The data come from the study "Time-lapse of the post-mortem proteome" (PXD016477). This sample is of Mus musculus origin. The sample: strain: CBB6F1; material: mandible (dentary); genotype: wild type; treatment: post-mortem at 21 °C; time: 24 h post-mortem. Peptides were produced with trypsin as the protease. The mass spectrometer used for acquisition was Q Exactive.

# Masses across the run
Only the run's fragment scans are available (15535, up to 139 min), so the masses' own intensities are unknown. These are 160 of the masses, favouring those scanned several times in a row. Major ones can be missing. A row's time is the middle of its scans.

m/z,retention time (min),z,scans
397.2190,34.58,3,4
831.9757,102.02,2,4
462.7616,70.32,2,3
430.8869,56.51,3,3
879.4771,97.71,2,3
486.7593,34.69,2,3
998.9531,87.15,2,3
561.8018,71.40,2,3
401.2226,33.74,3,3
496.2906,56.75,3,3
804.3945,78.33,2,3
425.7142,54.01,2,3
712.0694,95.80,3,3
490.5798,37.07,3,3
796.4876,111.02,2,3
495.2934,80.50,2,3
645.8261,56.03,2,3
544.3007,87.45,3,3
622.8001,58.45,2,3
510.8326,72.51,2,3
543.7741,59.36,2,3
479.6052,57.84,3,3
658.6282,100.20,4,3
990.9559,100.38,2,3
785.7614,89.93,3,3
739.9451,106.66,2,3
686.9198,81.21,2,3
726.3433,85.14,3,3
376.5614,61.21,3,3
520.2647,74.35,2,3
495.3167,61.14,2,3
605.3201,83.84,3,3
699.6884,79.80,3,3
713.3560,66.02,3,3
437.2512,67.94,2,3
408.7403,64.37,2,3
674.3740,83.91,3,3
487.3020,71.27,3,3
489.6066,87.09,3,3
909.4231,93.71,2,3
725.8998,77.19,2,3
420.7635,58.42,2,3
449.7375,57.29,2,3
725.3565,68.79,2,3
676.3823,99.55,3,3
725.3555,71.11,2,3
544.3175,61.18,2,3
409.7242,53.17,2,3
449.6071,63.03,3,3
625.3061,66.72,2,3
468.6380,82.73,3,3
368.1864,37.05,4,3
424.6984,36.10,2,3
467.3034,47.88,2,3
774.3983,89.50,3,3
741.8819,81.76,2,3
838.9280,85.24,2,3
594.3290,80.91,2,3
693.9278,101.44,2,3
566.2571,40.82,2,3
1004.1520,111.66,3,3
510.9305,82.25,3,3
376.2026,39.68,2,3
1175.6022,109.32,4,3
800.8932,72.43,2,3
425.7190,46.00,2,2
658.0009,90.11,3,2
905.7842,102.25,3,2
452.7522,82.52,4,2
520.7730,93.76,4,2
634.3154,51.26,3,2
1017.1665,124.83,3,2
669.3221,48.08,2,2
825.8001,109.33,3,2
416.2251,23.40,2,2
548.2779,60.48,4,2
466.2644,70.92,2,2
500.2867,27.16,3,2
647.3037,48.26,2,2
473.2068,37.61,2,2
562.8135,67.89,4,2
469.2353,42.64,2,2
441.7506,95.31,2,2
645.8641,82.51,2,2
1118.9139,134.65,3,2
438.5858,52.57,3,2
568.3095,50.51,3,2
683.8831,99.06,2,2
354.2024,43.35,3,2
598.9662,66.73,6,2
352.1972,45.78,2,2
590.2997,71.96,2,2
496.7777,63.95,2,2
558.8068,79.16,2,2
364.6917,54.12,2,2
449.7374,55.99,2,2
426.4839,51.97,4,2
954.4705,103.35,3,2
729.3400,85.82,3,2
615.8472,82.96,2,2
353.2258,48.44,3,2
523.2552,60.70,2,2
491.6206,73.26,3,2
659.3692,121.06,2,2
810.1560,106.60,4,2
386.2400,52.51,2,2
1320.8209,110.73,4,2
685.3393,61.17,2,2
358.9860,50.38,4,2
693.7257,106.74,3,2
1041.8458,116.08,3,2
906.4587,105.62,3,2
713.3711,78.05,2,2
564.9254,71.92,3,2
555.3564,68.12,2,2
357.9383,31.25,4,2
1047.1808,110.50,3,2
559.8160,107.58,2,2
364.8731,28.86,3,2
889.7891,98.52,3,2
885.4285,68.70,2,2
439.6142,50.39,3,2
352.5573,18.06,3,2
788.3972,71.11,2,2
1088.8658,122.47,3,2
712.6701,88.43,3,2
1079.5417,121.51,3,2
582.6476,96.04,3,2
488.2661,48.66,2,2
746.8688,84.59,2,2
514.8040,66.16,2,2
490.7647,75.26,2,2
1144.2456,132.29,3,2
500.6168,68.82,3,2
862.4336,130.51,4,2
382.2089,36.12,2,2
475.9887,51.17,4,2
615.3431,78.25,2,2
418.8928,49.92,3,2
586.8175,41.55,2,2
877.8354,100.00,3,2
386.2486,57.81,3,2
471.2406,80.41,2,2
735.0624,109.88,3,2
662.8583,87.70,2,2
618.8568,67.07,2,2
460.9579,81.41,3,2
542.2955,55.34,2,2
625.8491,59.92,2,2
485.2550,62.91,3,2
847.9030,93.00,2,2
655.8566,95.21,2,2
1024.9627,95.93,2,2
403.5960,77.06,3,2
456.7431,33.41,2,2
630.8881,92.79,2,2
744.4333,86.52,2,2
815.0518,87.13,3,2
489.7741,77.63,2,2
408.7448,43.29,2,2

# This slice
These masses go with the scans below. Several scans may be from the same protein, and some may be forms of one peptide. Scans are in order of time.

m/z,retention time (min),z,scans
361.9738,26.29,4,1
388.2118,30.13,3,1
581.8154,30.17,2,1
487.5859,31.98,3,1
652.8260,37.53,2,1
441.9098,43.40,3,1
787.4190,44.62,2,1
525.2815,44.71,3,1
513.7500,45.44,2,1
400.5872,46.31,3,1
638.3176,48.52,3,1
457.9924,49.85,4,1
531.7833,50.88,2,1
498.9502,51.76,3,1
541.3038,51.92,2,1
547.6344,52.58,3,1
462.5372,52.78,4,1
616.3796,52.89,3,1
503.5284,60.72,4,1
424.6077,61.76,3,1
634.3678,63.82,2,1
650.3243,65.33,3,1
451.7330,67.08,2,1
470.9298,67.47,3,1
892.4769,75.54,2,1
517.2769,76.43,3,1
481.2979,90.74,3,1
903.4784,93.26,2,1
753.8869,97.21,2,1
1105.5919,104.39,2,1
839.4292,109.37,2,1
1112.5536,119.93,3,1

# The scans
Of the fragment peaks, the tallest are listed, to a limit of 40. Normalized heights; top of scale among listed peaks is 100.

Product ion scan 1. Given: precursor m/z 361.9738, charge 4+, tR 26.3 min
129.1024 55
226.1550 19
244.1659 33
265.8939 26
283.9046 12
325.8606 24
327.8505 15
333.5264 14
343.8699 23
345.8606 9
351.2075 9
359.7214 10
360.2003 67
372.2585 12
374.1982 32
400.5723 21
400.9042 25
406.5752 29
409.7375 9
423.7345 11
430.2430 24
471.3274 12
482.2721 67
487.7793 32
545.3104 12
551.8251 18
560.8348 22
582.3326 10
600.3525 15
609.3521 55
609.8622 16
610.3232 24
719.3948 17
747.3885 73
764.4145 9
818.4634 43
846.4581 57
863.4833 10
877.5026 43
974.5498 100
Peak annotations: 244.17 y2 +PK, 372.26 y3 +K, 471.33 y4 +V, 560.83 y9++, 609.35 y10++ +P, 406.58 y10+++, 974.55 b8, 487.78 b8++, 129.10 y1-H2O, 226.16 y2-H2O, 551.83 y9-H2O++, 600.35 y10-H2O++, 482.27 internal PIRD, 747.39 internal PIRDQH
First choice: VKPIRDQHVKPK 85%; else anything else 15%

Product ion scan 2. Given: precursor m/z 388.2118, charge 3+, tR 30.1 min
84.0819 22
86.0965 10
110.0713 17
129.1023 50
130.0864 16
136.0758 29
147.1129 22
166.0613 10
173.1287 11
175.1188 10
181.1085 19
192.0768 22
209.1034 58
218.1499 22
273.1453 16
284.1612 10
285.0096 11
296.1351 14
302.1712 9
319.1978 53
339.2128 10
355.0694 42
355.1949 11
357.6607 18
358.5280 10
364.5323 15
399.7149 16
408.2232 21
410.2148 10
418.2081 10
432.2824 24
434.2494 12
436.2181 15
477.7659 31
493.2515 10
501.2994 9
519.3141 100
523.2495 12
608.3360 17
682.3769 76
Peak annotations: 147.11 y1 +K, 218.15 y2 +A, 319.20 y3 +T, 432.28 y4 +I, 519.31 y5 +S, 682.38 y6 +Y, 434.25 y8++ +GK, 477.77 y9++ +S, 364.53 y10+++ +H, 209.10 b2 +AH, 296.14 b3 +S, 129.10 y1-H2O, 130.09 y1-NH3, 302.17 y3-NH3, 501.30 y5-H2O, 357.66 b7-NH3++, 181.11 a2, 410.21 internal HSGK, 436.22 internal SGKY, 84.08 imm K-NH3, 86.10 imm L/I, 110.07 imm H, 136.08 imm Y
First choice: AHSGKYSITAK 99%

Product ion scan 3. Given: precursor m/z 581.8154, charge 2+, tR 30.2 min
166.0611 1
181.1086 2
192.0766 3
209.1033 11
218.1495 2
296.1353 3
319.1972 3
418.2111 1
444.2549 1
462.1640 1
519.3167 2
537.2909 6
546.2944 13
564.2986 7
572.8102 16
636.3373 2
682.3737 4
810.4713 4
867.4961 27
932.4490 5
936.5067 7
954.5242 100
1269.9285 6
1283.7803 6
The same neutral mass as scan 2, at another charge and at about the same time. Shared peaks include scan 2's b2, b3, y2, y3, y5 and y6.
Peak annotations: 218.15 y2 +AK, 319.20 y3 +T, 519.32 y5 +SI, 682.37 y6 +Y, 810.47 y7 +K, 867.50 y8 +G, 954.52 y9 +S, 546.29 y10++ +H, 209.10 b2 +AH, 296.14 b3 +S, 936.51 y9-H2O, 537.29 y10-H2O++, 181.11 a2, 572.81 p-H2O++
First choice: AHSGKYSITAK 99%

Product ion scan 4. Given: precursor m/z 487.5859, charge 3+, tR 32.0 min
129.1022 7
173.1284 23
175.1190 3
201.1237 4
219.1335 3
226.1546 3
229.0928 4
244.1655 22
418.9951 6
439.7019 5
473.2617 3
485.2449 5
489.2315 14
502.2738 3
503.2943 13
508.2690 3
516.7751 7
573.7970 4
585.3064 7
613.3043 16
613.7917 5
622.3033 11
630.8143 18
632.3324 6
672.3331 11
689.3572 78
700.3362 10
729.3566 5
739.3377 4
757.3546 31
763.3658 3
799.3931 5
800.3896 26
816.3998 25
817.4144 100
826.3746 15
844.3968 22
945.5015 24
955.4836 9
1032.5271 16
Peak annotations: 175.12 y1 +R, 503.29 y4 +SQL, 632.33 y5 +E, 689.36 y6 +G, 817.41 y7 +Q, 945.50 y8 +K, 473.26 y8++, 516.78 y9++ +S, 573.80 y10++ +N, 630.81 y11++ +N, 201.12 b2 +SI, 672.33 y6-NH3, 800.39 y7-NH3, 622.30 y11-NH3++, 173.13 a2, 229.09 internal NN
First choice: SINNSKQGESQLR 99%

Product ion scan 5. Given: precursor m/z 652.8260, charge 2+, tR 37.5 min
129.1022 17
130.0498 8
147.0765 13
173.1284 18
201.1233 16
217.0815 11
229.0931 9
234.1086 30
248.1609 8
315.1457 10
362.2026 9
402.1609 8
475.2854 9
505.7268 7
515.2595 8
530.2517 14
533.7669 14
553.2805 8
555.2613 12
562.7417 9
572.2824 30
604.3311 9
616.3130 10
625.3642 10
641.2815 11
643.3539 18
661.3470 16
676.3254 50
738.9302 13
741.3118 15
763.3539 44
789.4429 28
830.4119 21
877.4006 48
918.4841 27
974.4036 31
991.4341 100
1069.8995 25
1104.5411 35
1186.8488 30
Peak annotations: 147.08 y1 +Q, 234.11 y2 +S, 676.33 y6, 763.35 y7 +S, 877.40 y8 +N, 201.12 b2 +LS, 130.05 y1-NH3, 217.08 y2-NH3, 402.16 y4-H2O, 173.13 a2, 229.09 internal NN
First choice: LSINNSKQGESQ 99%

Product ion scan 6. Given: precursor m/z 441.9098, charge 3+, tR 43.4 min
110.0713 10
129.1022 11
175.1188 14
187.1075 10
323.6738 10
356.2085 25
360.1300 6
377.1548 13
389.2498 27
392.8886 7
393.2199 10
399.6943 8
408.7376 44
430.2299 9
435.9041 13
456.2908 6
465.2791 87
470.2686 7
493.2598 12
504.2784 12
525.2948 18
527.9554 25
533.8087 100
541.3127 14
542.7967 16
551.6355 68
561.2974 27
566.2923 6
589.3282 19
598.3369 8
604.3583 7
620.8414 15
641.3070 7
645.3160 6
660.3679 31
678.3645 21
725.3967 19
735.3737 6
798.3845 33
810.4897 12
Peak annotations: 175.12 y1 +R, 389.25 y3 +TL, 504.28 y4 +D, 561.30 y5 +G, 660.37 y6 +V, 408.74 y7++ +R, 465.28 y8++ +I, 533.81 y9++ +H, 356.21 y9+++, 525.29 y9-NH3++, 589.33 y10-NH3++, 377.15 b3-H2O, 323.67 b5-H2O++, 566.29 b10-H2O++, 435.90 p-H2O+++, 110.07 imm H
First choice: EQHIRVGDTLR 99%

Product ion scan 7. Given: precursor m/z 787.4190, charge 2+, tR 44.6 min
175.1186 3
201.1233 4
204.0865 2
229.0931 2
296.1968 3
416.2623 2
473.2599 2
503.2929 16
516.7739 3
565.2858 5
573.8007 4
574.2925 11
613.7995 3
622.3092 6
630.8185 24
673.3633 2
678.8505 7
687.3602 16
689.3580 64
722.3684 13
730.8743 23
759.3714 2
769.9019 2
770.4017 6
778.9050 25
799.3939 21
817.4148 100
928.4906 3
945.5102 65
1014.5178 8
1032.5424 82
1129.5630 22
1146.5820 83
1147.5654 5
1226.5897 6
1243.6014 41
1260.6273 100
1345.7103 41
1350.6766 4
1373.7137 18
Compared with scan 4, the neutral mass is about 113.09 Da heavier. Shared peaks include scan 4's y4, y6, y7, y8, y8++, y9++, y10++ and y11++.
Peak annotations: 175.12 y1 +R, 416.26 y3 +QL, 503.29 y4 +S, 689.36 y6 +GE, 817.41 y7 +Q, 945.51 y8 +K, 473.26 y8++, 1032.54 y9 +S, 516.77 y9++, 1146.58 y10 +N, 573.80 y10++, 1260.63 y11 +N, 630.82 y11++, 1373.71 y12 +I, 687.36 y12++, 730.87 y13++ +S, 201.12 b2 +LS, 928.49 y8-NH3, 1129.56 y10-NH3, 565.29 y10-NH3++, 1243.60 y11-NH3, 622.31 y11-NH3++, 678.85 y12-NH3++, 722.37 y13-NH3++, 296.20 b3-H2O, 778.91 p-NH3++, 229.09 internal NN
First choice: LSINNSKQGESQLR 99%

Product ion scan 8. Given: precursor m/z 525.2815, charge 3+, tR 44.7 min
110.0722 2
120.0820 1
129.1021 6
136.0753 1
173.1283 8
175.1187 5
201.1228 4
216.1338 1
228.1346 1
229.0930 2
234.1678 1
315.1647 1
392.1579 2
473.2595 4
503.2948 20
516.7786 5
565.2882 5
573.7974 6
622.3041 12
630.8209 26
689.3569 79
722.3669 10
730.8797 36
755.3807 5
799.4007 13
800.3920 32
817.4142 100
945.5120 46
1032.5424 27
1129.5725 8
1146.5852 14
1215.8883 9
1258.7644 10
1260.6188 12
The same neutral mass as scan 7, at another charge and at about the same time. Recurring here: that scan's y8++, y9, y9++, y10, y10++, y11, y11++ and y13++.
Peak annotations: 175.12 y1 +R, 503.29 y4 +SQL, 689.36 y6 +GE, 817.41 y7 +Q, 945.51 y8 +K, 473.26 y8++, 1032.54 y9 +S, 516.78 y9++, 1146.59 y10 +N, 573.80 y10++, 1260.62 y11 +N, 630.82 y11++, 730.88 y13++ +SI, 201.12 b2 +LS, 799.40 y7-H2O, 800.39 y7-NH3, 1129.57 y10-NH3, 565.29 y10-NH3++, 622.30 y11-NH3++, 722.37 y13-NH3++, 173.13 a2, 216.13 internal SK, 228.13 internal IN, 229.09 internal NN, 315.16 internal SIN
First choice: LSINNSKQGESQLR 99%

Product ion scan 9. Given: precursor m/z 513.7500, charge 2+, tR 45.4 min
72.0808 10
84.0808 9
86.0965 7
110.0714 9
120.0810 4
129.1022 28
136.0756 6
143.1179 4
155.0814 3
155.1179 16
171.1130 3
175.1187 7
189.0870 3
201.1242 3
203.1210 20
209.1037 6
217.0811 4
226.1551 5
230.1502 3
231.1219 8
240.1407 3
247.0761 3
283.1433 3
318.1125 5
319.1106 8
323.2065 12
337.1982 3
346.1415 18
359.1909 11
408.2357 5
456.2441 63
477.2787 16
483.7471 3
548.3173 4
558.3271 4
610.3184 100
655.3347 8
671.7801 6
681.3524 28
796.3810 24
Peak annotations: 359.19 y3 +PKD, 456.24 y4 +P, 610.32 y6 +PG, 681.35 y7 +A, 796.38 y8 +D, 346.14 b3 +VMD, 203.12 a2, 155.08 internal PG, 226.16 internal PK, 247.08 internal MD, 318.11 internal MDA, 323.21 internal PPK, 477.28 internal PGPPK, 72.08 imm V, 84.08 imm K-NH3
First choice: VMDAPGPPKD 99%

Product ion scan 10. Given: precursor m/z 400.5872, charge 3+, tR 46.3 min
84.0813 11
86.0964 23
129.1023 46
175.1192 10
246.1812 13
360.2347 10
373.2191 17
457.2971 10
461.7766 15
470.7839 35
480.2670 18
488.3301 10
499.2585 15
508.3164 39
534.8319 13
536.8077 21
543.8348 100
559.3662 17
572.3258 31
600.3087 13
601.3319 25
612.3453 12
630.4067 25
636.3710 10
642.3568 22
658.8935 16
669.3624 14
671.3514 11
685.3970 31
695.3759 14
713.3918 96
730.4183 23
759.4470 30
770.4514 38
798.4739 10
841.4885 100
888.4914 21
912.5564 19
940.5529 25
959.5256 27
Peak annotations: 246.18 y2 +VK, 508.32 y9++, 543.83 y10++ +A, 612.35 b6, 713.39 b7 +T, 129.10 y1-H2O, 534.83 y10-H2O++, 685.40 a7, 84.08 imm K-NH3, 86.10 imm L/I
First choice: LAVRGDTIKVK 90%

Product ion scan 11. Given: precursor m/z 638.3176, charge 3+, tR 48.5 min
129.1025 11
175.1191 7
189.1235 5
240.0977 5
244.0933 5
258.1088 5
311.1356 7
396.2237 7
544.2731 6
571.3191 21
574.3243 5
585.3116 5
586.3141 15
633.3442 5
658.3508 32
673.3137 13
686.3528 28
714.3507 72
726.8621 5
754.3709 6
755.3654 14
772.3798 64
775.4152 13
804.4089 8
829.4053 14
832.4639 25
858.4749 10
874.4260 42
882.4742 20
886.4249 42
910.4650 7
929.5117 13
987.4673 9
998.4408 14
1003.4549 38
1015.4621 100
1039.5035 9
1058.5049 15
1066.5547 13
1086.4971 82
Peak annotations: 175.12 y1 +R, 571.32 y5, 658.35 y6 +S, 874.43 y8 +TD, 1003.45 y9 +E, 585.31 b6, 714.35 b7 +E, 910.47 b9 +PV, 1039.50 b10 +E, 755.37 y7-H2O, 686.35 a7, 882.47 a9
First choice: NRVGTGEPVETDSPVEAR 90%

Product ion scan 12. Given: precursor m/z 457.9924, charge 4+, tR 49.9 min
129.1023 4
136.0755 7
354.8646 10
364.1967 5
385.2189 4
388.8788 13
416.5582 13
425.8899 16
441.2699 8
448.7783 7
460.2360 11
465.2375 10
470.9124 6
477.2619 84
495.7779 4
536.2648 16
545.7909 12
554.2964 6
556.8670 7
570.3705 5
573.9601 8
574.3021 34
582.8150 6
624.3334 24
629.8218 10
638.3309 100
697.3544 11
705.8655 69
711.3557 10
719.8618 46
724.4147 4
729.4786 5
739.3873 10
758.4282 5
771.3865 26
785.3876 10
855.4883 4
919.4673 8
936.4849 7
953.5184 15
Peak annotations: 554.30 y4, 739.39 y6 +GQ, 385.22 b3 +IRD, 953.52 b8, 477.26 b8++, 545.79 b9++ +H, 364.20 b9+++, 574.30 b10++ +G, 638.33 b11++ +Q, 425.89 b11+++, 719.86 b12++ +Y, 785.39 b13++ +M, 129.10 y1-H2O, 771.39 y13-H2O++, 724.41 b6-NH3, 936.48 b8-NH3, 629.82 b11-NH3++, 711.36 b12-NH3++, 136.08 imm Y
First choice: IRDSLRPDHGQYMIK 99%

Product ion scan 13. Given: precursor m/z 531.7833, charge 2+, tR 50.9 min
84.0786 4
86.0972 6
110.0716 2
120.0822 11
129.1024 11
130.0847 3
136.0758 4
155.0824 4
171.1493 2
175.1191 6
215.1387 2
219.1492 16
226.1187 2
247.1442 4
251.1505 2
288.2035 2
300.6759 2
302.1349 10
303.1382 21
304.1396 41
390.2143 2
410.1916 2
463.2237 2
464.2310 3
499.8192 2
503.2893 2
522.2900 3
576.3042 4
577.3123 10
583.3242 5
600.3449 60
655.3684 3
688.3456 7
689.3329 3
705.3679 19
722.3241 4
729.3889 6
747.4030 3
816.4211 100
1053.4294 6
Peak annotations: 175.12 y1 +R, 288.20 y2 +I, 503.29 y4 +QS, 600.34 y5 +P, 300.68 y5++, 729.39 y6 +E, 816.42 y7 +S, 247.14 b2 +FV, 463.22 b4 +SE, 583.32 y5-NH3, 219.15 a2, 226.12 internal PQ, 86.10 imm L/I, 120.08 imm F
First choice: FVSEPQSIR 99%

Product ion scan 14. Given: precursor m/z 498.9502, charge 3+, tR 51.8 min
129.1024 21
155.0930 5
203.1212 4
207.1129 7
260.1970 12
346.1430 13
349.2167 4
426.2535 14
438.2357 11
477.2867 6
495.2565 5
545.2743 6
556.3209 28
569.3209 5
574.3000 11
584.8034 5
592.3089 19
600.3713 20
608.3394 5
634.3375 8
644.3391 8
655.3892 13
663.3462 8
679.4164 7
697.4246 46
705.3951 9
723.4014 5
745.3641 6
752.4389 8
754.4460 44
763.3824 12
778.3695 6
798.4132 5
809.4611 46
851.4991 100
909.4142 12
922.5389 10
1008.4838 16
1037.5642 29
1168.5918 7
Peak annotations: 260.20 y2 +LK, 600.37 y5 +PKD, 697.42 y6 +P, 349.22 y6++, 754.45 y7 +G, 851.50 y8 +P, 426.25 y8++, 922.54 y9 +A, 1037.56 y10 +D, 1168.59 y11 +M, 584.80 y11++, 634.34 y12++ +V, 644.34 b6, 798.41 b8 +PG, 129.10 y1-H2O, 679.42 y6-H2O, 346.14 internal VMD, 438.24 internal PPKD, 592.31 internal PGPPKD
First choice: VKVMDAPGPPKDLK 99%

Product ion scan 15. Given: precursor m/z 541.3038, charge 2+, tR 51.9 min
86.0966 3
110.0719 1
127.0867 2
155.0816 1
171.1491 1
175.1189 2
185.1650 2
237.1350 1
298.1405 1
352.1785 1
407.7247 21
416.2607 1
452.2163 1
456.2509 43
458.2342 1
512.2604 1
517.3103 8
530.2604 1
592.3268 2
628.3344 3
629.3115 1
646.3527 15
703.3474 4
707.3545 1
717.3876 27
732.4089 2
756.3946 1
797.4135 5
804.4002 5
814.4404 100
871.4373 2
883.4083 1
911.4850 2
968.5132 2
Peak annotations: 175.12 y1 +R, 416.26 y3 +IQ, 517.31 y4 +T, 646.35 y5 +E, 717.39 y6 +A, 814.44 y7 +P, 407.72 y7++, 911.49 y8 +P, 456.25 y8++, 968.51 y9 +G, 628.33 y5-H2O, 797.41 y7-NH3, 127.09 internal GP-CO, 155.08 internal GP, 298.14 internal PAE, 86.10 imm L/I
First choice: IGPPAETIQR 99%

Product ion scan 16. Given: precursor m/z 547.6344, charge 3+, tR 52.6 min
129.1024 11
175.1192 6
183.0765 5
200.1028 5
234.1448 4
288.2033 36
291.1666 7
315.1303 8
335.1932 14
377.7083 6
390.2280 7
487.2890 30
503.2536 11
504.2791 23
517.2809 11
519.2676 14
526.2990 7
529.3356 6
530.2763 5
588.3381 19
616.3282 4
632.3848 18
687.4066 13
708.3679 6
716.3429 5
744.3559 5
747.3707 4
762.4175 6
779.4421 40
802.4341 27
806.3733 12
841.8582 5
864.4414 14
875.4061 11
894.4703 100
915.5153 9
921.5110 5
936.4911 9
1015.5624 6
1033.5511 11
Peak annotations: 234.14 y2 +SK, 291.17 y3 +G, 487.29 y5 +PV, 588.34 y6 +T, 687.41 y7 +V, 802.43 y8 +D, 915.52 y9 +I, 129.10 y1-H2O, 183.08 b2-H2O, 708.37 b7-H2O, 936.49 b9-H2O, 526.30 internal PTKAQ
First choice: EAPTKAQIDVTPVGSK 99%

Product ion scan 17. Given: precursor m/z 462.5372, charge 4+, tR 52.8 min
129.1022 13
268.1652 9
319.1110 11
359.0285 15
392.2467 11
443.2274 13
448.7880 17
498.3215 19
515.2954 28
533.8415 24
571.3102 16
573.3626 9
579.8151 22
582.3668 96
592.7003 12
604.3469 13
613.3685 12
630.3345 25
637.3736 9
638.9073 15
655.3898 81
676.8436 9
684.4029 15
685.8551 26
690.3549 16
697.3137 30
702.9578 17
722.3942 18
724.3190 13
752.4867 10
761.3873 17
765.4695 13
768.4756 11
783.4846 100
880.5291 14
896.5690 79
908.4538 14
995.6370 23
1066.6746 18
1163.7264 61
Peak annotations: 655.39 y6, 783.48 y7 +K, 392.25 y7++, 896.57 y8 +I, 448.79 y8++, 995.64 y9 +V, 498.32 y9++, 1066.67 y10 +A, 533.84 y10++, 1163.73 y11 +P, 582.37 y11++, 638.91 y12++ +I, 702.96 y13++ +K, 752.49 y14++ +V, 592.70 y17+++ +GSQ, 443.23 b5, 684.40 b7 +KI, 129.10 y1-H2O, 637.37 y6-H2O, 765.47 y7-H2O, 573.36 y11-H2O++, 268.17 internal PAV
First choice: AGSQVKIPAVIKGRPTPK 99%

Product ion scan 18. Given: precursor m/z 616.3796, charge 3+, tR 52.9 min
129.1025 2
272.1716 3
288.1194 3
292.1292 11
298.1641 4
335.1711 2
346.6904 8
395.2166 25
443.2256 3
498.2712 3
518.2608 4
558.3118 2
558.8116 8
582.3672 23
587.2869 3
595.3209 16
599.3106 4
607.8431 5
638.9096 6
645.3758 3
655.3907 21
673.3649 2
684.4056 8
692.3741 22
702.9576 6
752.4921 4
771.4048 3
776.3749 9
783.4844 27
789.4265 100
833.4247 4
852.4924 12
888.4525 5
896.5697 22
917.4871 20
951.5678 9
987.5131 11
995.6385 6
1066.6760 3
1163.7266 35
Same neutral mass as scan 17, in a different charge state and at about the same time. Recurring here: scan 17's y8, y9, y10, y11, y11++, y12++, y13++ and y14++.
Peak annotations: 655.39 y6, 783.48 y7 +K, 896.57 y8 +I, 995.64 y9 +V, 1066.68 y10 +A, 1163.73 y11 +P, 582.37 y11++, 638.91 y12++ +I, 702.96 y13++ +K, 752.49 y14++ +V, 443.23 b5, 684.41 b7 +KI, 852.49 b9 +PA, 951.57 b10 +V, 129.10 y1-H2O
First choice: AGSQVKIPAVIKGRPTPK 99%

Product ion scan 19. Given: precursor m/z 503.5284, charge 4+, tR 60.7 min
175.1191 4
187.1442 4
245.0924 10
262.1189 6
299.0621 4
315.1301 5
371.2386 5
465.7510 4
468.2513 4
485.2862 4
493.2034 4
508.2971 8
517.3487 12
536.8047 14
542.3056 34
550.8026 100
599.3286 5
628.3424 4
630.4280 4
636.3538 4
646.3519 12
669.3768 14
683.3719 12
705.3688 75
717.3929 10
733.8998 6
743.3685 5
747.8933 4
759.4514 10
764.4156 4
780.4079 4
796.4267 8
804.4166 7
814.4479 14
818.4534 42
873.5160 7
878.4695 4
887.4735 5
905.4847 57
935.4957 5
Compared with scan 15, this peptide measures about 929.49 Da heavier. The peaks in common include scan 15's y1, y5, y6 and y7.
Peak annotations: 175.12 y1 +R, 646.35 y5, 717.39 y6 +A, 814.45 y7 +P, 878.47 y16++, 465.75 b8++, 550.80 b10++ +IG, 599.33 b11++ +P, 683.37 b13++ +PA, 747.89 b14++ +E, 628.34 y5-H2O, 796.43 y7-H2O, 315.13 internal AEN
First choice: VRAENRFGIGPPAETIQR 90%

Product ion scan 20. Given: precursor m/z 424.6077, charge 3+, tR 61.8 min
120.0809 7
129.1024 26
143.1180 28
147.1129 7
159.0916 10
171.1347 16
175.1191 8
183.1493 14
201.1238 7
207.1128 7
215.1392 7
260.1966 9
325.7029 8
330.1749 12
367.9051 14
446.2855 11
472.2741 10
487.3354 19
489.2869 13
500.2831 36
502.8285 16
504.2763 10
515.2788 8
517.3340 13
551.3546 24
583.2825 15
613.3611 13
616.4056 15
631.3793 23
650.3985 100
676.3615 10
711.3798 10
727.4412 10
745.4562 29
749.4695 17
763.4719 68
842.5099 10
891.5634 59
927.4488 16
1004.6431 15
Peak annotations: 147.11 y1 +K, 260.20 y2 +I, 517.33 y4 +KE, 616.41 y5 +V, 763.47 y6 +F, 891.56 y7 +K, 446.29 y7++, 1004.64 y8 +L, 502.83 y8++, 551.35 y9++ +P, 367.91 y9+++, 129.10 y1-H2O, 745.46 y6-H2O, 143.12 a2, 120.08 imm F
First choice: AVPLKFVKEIK 99%

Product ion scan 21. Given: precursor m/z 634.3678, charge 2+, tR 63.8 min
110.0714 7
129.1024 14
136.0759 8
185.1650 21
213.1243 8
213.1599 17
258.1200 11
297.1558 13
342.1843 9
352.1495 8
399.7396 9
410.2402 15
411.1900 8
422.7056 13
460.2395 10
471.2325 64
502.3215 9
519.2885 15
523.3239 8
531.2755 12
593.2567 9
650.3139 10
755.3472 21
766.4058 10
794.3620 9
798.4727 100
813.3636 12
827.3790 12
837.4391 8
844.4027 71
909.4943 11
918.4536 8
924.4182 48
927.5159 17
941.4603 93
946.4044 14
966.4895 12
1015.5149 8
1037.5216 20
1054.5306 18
Peak annotations: 502.32 y4, 798.47 y7 +PAQ, 399.74 y7++, 927.52 y8 +E, 213.16 b2 +LV, 766.41 b7, 129.10 y1-H2O, 519.29 y9-H2O++, 185.17 a2, 297.16 internal PAQ, 410.24 internal PAQI, 523.32 internal PAQII
First choice: LVQEPAQIIEK 70%; else anything else 30%

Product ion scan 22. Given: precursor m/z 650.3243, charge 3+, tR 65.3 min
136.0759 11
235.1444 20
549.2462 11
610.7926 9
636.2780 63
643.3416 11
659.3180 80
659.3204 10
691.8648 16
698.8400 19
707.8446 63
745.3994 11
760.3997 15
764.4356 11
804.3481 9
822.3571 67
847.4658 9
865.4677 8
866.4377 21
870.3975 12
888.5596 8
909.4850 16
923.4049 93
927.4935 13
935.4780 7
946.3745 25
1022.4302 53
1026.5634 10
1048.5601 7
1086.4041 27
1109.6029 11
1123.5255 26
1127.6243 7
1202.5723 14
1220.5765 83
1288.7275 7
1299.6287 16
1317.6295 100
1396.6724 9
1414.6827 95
Peak annotations: 549.25 y4, 636.28 y5 +S, 822.36 y6 +W, 923.40 y7 +T, 1123.53 y9 +TV, 1220.58 y10 +P, 610.79 y10++, 1317.63 y11 +P, 659.32 y11++, 1414.68 y12 +P, 707.84 y12++, 927.49 b9, 1026.56 b10 +V, 804.35 y6-H2O, 1202.57 y10-H2O, 1299.63 y11-H2O, 1396.67 y12-H2O, 698.84 y12-H2O++, 909.49 b9-H2O, 1109.60 b11-H2O, 691.86 b13-H2O++, 235.14 a2, 136.08 imm Y
First choice: YVSGKPPPTVTWSMNER 99%

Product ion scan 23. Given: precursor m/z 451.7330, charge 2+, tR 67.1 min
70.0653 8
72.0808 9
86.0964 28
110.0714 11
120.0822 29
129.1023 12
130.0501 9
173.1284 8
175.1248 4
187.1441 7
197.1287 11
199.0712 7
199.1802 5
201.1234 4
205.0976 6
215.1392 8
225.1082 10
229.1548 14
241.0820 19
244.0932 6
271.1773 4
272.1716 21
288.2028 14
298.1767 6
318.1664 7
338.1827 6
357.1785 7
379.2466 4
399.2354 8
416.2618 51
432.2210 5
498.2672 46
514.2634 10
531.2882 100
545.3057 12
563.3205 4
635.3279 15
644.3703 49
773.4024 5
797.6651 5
Peak annotations: 416.26 y3 +LQR, 531.29 y4 +D, 644.37 y5 +L, 773.40 y6 +E, 399.24 y3-NH3, 514.26 y4-NH3, 241.08 b2-H2O, 357.18 internal DLQ, 86.10 imm L/I
First choice: EELDLQR 30%; else EEIQEVR 30%; else EELVQER 25%; else anything else 15%
Different peptides fit this precursor.

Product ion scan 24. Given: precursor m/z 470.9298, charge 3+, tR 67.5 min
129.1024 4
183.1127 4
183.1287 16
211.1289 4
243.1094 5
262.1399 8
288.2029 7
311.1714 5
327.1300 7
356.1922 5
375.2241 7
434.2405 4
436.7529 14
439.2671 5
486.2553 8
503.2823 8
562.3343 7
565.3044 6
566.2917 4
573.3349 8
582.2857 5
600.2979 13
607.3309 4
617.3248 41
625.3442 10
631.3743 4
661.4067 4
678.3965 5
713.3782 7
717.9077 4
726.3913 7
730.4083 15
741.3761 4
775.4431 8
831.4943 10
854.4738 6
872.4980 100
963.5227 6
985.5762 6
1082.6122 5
Peak annotations: 434.24 y3 +WTK, 562.33 y4 +K, 661.41 y5 +V, 775.44 y6 +N, 872.50 y7 +P, 436.75 y7++, 985.58 y8 +I, 854.47 y7-H2O, 129.10 a2, 311.17 internal PNV, 327.13 internal GGDP, 439.27 internal PNVK, 625.34 internal PNVKW, 726.39 internal PNVKWT
First choice: VGGDPIPNVKWTK 99%

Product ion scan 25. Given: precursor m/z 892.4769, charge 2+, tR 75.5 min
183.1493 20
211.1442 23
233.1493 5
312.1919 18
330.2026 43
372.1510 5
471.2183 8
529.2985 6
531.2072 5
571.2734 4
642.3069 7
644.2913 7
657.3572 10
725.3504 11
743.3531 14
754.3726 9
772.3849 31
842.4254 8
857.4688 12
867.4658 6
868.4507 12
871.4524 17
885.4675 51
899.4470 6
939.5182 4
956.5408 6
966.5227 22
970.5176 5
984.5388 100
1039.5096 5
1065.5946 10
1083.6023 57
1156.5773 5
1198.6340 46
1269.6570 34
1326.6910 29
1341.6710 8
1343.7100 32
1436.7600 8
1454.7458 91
Peak annotations: 233.15 y2 +LT, 330.20 y3 +P, 529.30 b5, 657.36 b6 +Q, 772.38 b7 +D, 885.47 b8 +L, 984.54 b9 +V, 1083.60 b10 +V, 1198.63 b11 +D, 1326.69 b13 +AG, 1454.75 b14 +Q, 312.19 y3-H2O, 754.37 b7-H2O, 867.47 b8-H2O, 966.52 b9-H2O, 1065.59 b10-H2O, 857.47 a8, 956.54 a9, 183.15 internal PL-CO, 211.14 internal PL, 372.15 internal DAGQ
First choice: IKTADQDLVVDAGQPLT 99%

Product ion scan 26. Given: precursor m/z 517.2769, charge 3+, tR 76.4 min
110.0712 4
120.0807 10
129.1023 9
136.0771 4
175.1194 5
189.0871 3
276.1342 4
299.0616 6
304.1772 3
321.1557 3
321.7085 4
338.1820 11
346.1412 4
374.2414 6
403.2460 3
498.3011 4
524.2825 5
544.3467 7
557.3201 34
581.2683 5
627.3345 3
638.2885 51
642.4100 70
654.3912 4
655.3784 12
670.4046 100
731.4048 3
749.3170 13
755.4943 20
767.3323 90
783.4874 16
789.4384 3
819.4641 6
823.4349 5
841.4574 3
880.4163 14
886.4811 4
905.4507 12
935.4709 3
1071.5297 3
Peak annotations: 175.12 y1 +R, 338.18 y2 +Y, 581.27 y4 +NE, 638.29 y5 +G, 767.33 y6 +E, 880.42 y7 +I, 304.18 b2 +FR, 403.25 b3 +V, 557.32 b5 +PG, 670.40 b6 +L, 783.49 b7 +I, 321.16 y2-NH3, 749.32 y6-H2O, 642.41 a6, 755.49 a7, 120.08 imm F, 136.08 imm Y
First choice: FRVPGLIEGNEYR 99%

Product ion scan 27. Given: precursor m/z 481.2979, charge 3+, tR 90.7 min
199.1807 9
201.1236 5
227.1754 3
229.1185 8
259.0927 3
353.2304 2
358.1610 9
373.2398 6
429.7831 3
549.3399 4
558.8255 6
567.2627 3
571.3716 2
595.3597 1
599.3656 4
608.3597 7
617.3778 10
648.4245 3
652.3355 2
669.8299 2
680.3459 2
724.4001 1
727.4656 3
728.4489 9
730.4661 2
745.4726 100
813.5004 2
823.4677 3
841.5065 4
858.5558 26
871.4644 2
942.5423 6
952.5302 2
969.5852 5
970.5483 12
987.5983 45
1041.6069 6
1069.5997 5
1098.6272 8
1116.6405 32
Peak annotations: 648.42 y5, 745.47 y6 +P, 373.24 y6++, 858.56 y7 +L, 429.78 y7++, 987.60 y8 +E, 1116.64 y9 +E, 558.83 y9++, 608.36 y10++ +V, 227.18 b2 +LI, 728.45 y6-NH3, 969.59 y8-H2O, 1098.63 y9-H2O, 199.18 a2, 201.12 internal VE-CO, 229.12 internal VE, 259.09 internal EE, 353.23 internal PVR, 358.16 internal VEE, 599.37 internal PVRFV
First choice: LIVEELPVRFVK 99%

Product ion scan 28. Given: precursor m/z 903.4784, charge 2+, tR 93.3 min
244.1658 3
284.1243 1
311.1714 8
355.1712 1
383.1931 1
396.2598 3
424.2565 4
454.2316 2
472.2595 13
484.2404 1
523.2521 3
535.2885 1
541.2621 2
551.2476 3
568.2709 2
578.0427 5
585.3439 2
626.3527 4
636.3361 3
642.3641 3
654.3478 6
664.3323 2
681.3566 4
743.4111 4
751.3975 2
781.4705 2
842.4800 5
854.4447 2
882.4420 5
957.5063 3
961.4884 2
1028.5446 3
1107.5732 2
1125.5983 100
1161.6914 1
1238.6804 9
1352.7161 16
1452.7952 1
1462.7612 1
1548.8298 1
Peak annotations: 244.17 y2 +PK, 472.26 y4 +PM, 585.34 y5 +L, 642.36 y6 +G, 743.41 y7 +T, 842.48 y8 +V, 957.51 y9 +D, 1028.54 y10 +A, 1125.60 y11 +P, 1238.68 y12 +I, 1352.72 y13 +N, 454.23 b5, 568.27 b6 +N, 681.36 b7 +I, 551.25 b6-NH3, 664.33 b7-NH3, 284.12 internal GEP, 311.17 internal PVN, 383.19 internal GEPV, 424.26 internal PVNI, 484.24 internal PADVT, 541.26 internal PADVTG
First choice: AGEPVNIPADVTGLPMPK 99%

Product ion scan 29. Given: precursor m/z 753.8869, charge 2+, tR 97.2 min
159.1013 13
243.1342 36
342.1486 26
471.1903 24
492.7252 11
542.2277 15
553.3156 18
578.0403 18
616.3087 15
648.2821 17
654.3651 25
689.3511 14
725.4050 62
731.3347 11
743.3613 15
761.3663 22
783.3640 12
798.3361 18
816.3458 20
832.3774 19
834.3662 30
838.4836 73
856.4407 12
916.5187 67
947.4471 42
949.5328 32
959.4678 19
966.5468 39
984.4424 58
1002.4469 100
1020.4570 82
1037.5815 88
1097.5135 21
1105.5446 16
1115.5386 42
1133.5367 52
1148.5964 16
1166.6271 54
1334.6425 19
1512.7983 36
Peak annotations: 616.31 b5, 731.33 b6 +D, 832.38 b7 +T, 1020.46 b9 +ST, 1133.54 b10 +I, 243.13 y2-H2O, 1002.45 b9-H2O, 1115.54 b10-H2O, 1105.54 a10
First choice: SVWKDDTSTILEL 85%; else anything else 15%

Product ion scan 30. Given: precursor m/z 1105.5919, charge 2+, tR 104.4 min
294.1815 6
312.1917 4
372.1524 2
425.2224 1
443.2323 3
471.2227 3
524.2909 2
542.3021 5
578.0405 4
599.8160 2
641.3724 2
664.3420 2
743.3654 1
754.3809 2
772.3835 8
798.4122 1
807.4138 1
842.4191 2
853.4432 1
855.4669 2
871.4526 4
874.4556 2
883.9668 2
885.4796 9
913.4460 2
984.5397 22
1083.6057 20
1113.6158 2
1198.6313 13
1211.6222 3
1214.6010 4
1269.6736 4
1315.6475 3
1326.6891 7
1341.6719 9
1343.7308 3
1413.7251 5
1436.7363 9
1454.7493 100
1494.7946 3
Relative to scan 25, the neutral mass is about 426.23 Da heavier. The peaks in common include scan 25's b7, b8, b9, b10, b11, b13 and b14.
Peak annotations: 772.38 b7, 885.48 b8 +L, 984.54 b9 +V, 1083.61 b10 +V, 542.30 b10++, 1198.63 b11 +D, 599.82 b11++, 1269.67 b12 +A, 1326.69 b13 +G, 1454.75 b14 +Q, 641.37 y6-H2O, 754.38 b7-H2O, 1436.74 b14-H2O, 874.46 b17-H2O++, 294.18 internal PLT-H2O, 312.19 internal PLT, 372.15 internal DAGQ, 443.23 internal PLTM
First choice: IKTADQDLVVDAGQPLTMVVP 90%

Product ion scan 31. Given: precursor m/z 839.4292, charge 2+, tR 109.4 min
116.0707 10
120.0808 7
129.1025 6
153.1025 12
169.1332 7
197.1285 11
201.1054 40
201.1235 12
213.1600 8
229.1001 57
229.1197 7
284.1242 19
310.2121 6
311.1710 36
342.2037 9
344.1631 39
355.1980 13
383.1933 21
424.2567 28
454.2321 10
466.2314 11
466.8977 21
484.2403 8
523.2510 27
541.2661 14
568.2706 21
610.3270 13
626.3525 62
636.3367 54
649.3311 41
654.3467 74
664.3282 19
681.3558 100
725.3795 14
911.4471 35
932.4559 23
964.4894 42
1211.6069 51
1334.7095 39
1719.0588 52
Against scan 28, the neutral mass is about 128.10 Da lighter. The peaks in common include scan 28's b5, b6 and b7. Shifted by that mass: that scan's y2 to 116.07 (y1 here), y4 to 344.16 (y3 here).
Peak annotations: 116.07 y1 +P, 344.16 y3 +PM, 454.23 b5, 568.27 b6 +N, 681.36 b7 +I, 964.49 b10 +PAD, 1334.71 b14, 229.10 y2-H2O, 664.33 b7-NH3, 284.12 internal GEP, 311.17 internal PVN, 383.19 internal GEPV, 424.26 internal PVNI, 484.24 internal PADVT, 541.27 internal PADVTG
First choice: AGEPVNIPADVTGLPMP 90%

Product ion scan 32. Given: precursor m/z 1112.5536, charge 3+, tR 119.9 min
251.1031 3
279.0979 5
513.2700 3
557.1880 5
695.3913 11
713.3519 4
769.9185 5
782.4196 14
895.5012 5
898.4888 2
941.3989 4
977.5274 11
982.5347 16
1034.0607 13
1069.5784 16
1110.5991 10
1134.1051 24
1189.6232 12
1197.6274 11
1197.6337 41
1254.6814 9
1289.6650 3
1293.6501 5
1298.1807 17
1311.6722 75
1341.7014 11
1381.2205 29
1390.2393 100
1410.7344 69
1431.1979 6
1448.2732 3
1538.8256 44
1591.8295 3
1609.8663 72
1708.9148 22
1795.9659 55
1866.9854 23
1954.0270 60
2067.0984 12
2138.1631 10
Peak annotations: -
First choice: none found

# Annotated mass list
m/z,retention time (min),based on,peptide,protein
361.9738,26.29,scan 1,VKPIRDQHVKPK,Ttn
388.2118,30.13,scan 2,AHSGKYSITAK,Ttn
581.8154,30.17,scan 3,AHSGKYSITAK,Ttn
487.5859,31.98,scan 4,SINNSKQGESQLR,Ttn
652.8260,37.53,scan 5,LSINNSKQGESQ,Ttn
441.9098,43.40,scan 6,EQHIRVGDTLR,Ttn
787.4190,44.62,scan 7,LSINNSKQGESQLR,Ttn
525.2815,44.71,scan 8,LSINNSKQGESQLR,Ttn
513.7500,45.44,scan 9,VMDAPGPPKD,Ttn
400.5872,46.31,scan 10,LAVRGDTIKVK,Ttn
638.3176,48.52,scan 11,NRVGTGEPVETDSPVEAR,Ttn
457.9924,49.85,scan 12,IRDSLRPDHGQYMIK,Ttn
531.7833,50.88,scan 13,FVSEPQSIR,Ttn
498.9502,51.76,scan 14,VKVMDAPGPPKDLK,Ttn
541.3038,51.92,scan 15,IGPPAETIQR,Ttn
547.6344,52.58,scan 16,EAPTKAQIDVTPVGSK,Ttn
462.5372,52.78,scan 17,AGSQVKIPAVIKGRPTPK,Ttn
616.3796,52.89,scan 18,AGSQVKIPAVIKGRPTPK,Ttn
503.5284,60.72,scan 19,VRAENRFGIGPPAETIQR,Ttn
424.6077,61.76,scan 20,AVPLKFVKEIK,Ttn
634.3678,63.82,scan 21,LVQEPAQIIEK (uncertain),"Ttn, if the peptide is right"
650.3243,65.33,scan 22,YVSGKPPPTVTWSMNER,Ttn
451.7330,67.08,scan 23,EELDLQR (only a guess),-
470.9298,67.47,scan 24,VGGDPIPNVKWTK,Ttn
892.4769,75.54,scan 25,IKTADQDLVVDAGQPLT,Ttn
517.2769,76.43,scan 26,FRVPGLIEGNEYR,Ttn
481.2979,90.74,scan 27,LIVEELPVRFVK,Ttn
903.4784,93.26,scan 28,AGEPVNIPADVTGLPMPK,Ttn
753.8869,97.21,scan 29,SVWKDDTSTILEL,Ttn
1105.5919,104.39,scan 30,IKTADQDLVVDAGQPLTMVVP,Ttn
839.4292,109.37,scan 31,AGEPVNIPADVTGLPMP,Ttn
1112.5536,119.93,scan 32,unknown,-

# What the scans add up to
- Scans 1, 2, 3, 4, 5, 6, 7, 8, 9, 10, 11, 12, 13, 14, 15, 16, 17, 18, 19, 20, 22, 24, 25, 26, 27, 28, 29, 30 and 31: 26 peptides of Titin (Ttn, A2ASS6). These scans cover residues 5703-5715, 9344-9352, 9365-9377, 12901-12911, 12994-13005, 13098-13109, 14791-14811, 14957-14974, 16543-16571, 17190-17218, 17613-17630, 17673-17683, 17695-17708, 17774-17791, 18336-18352, 19016-19026, 19047-19062 and 19653-19665 of its 35213 residues. Scan 21 may belong here too.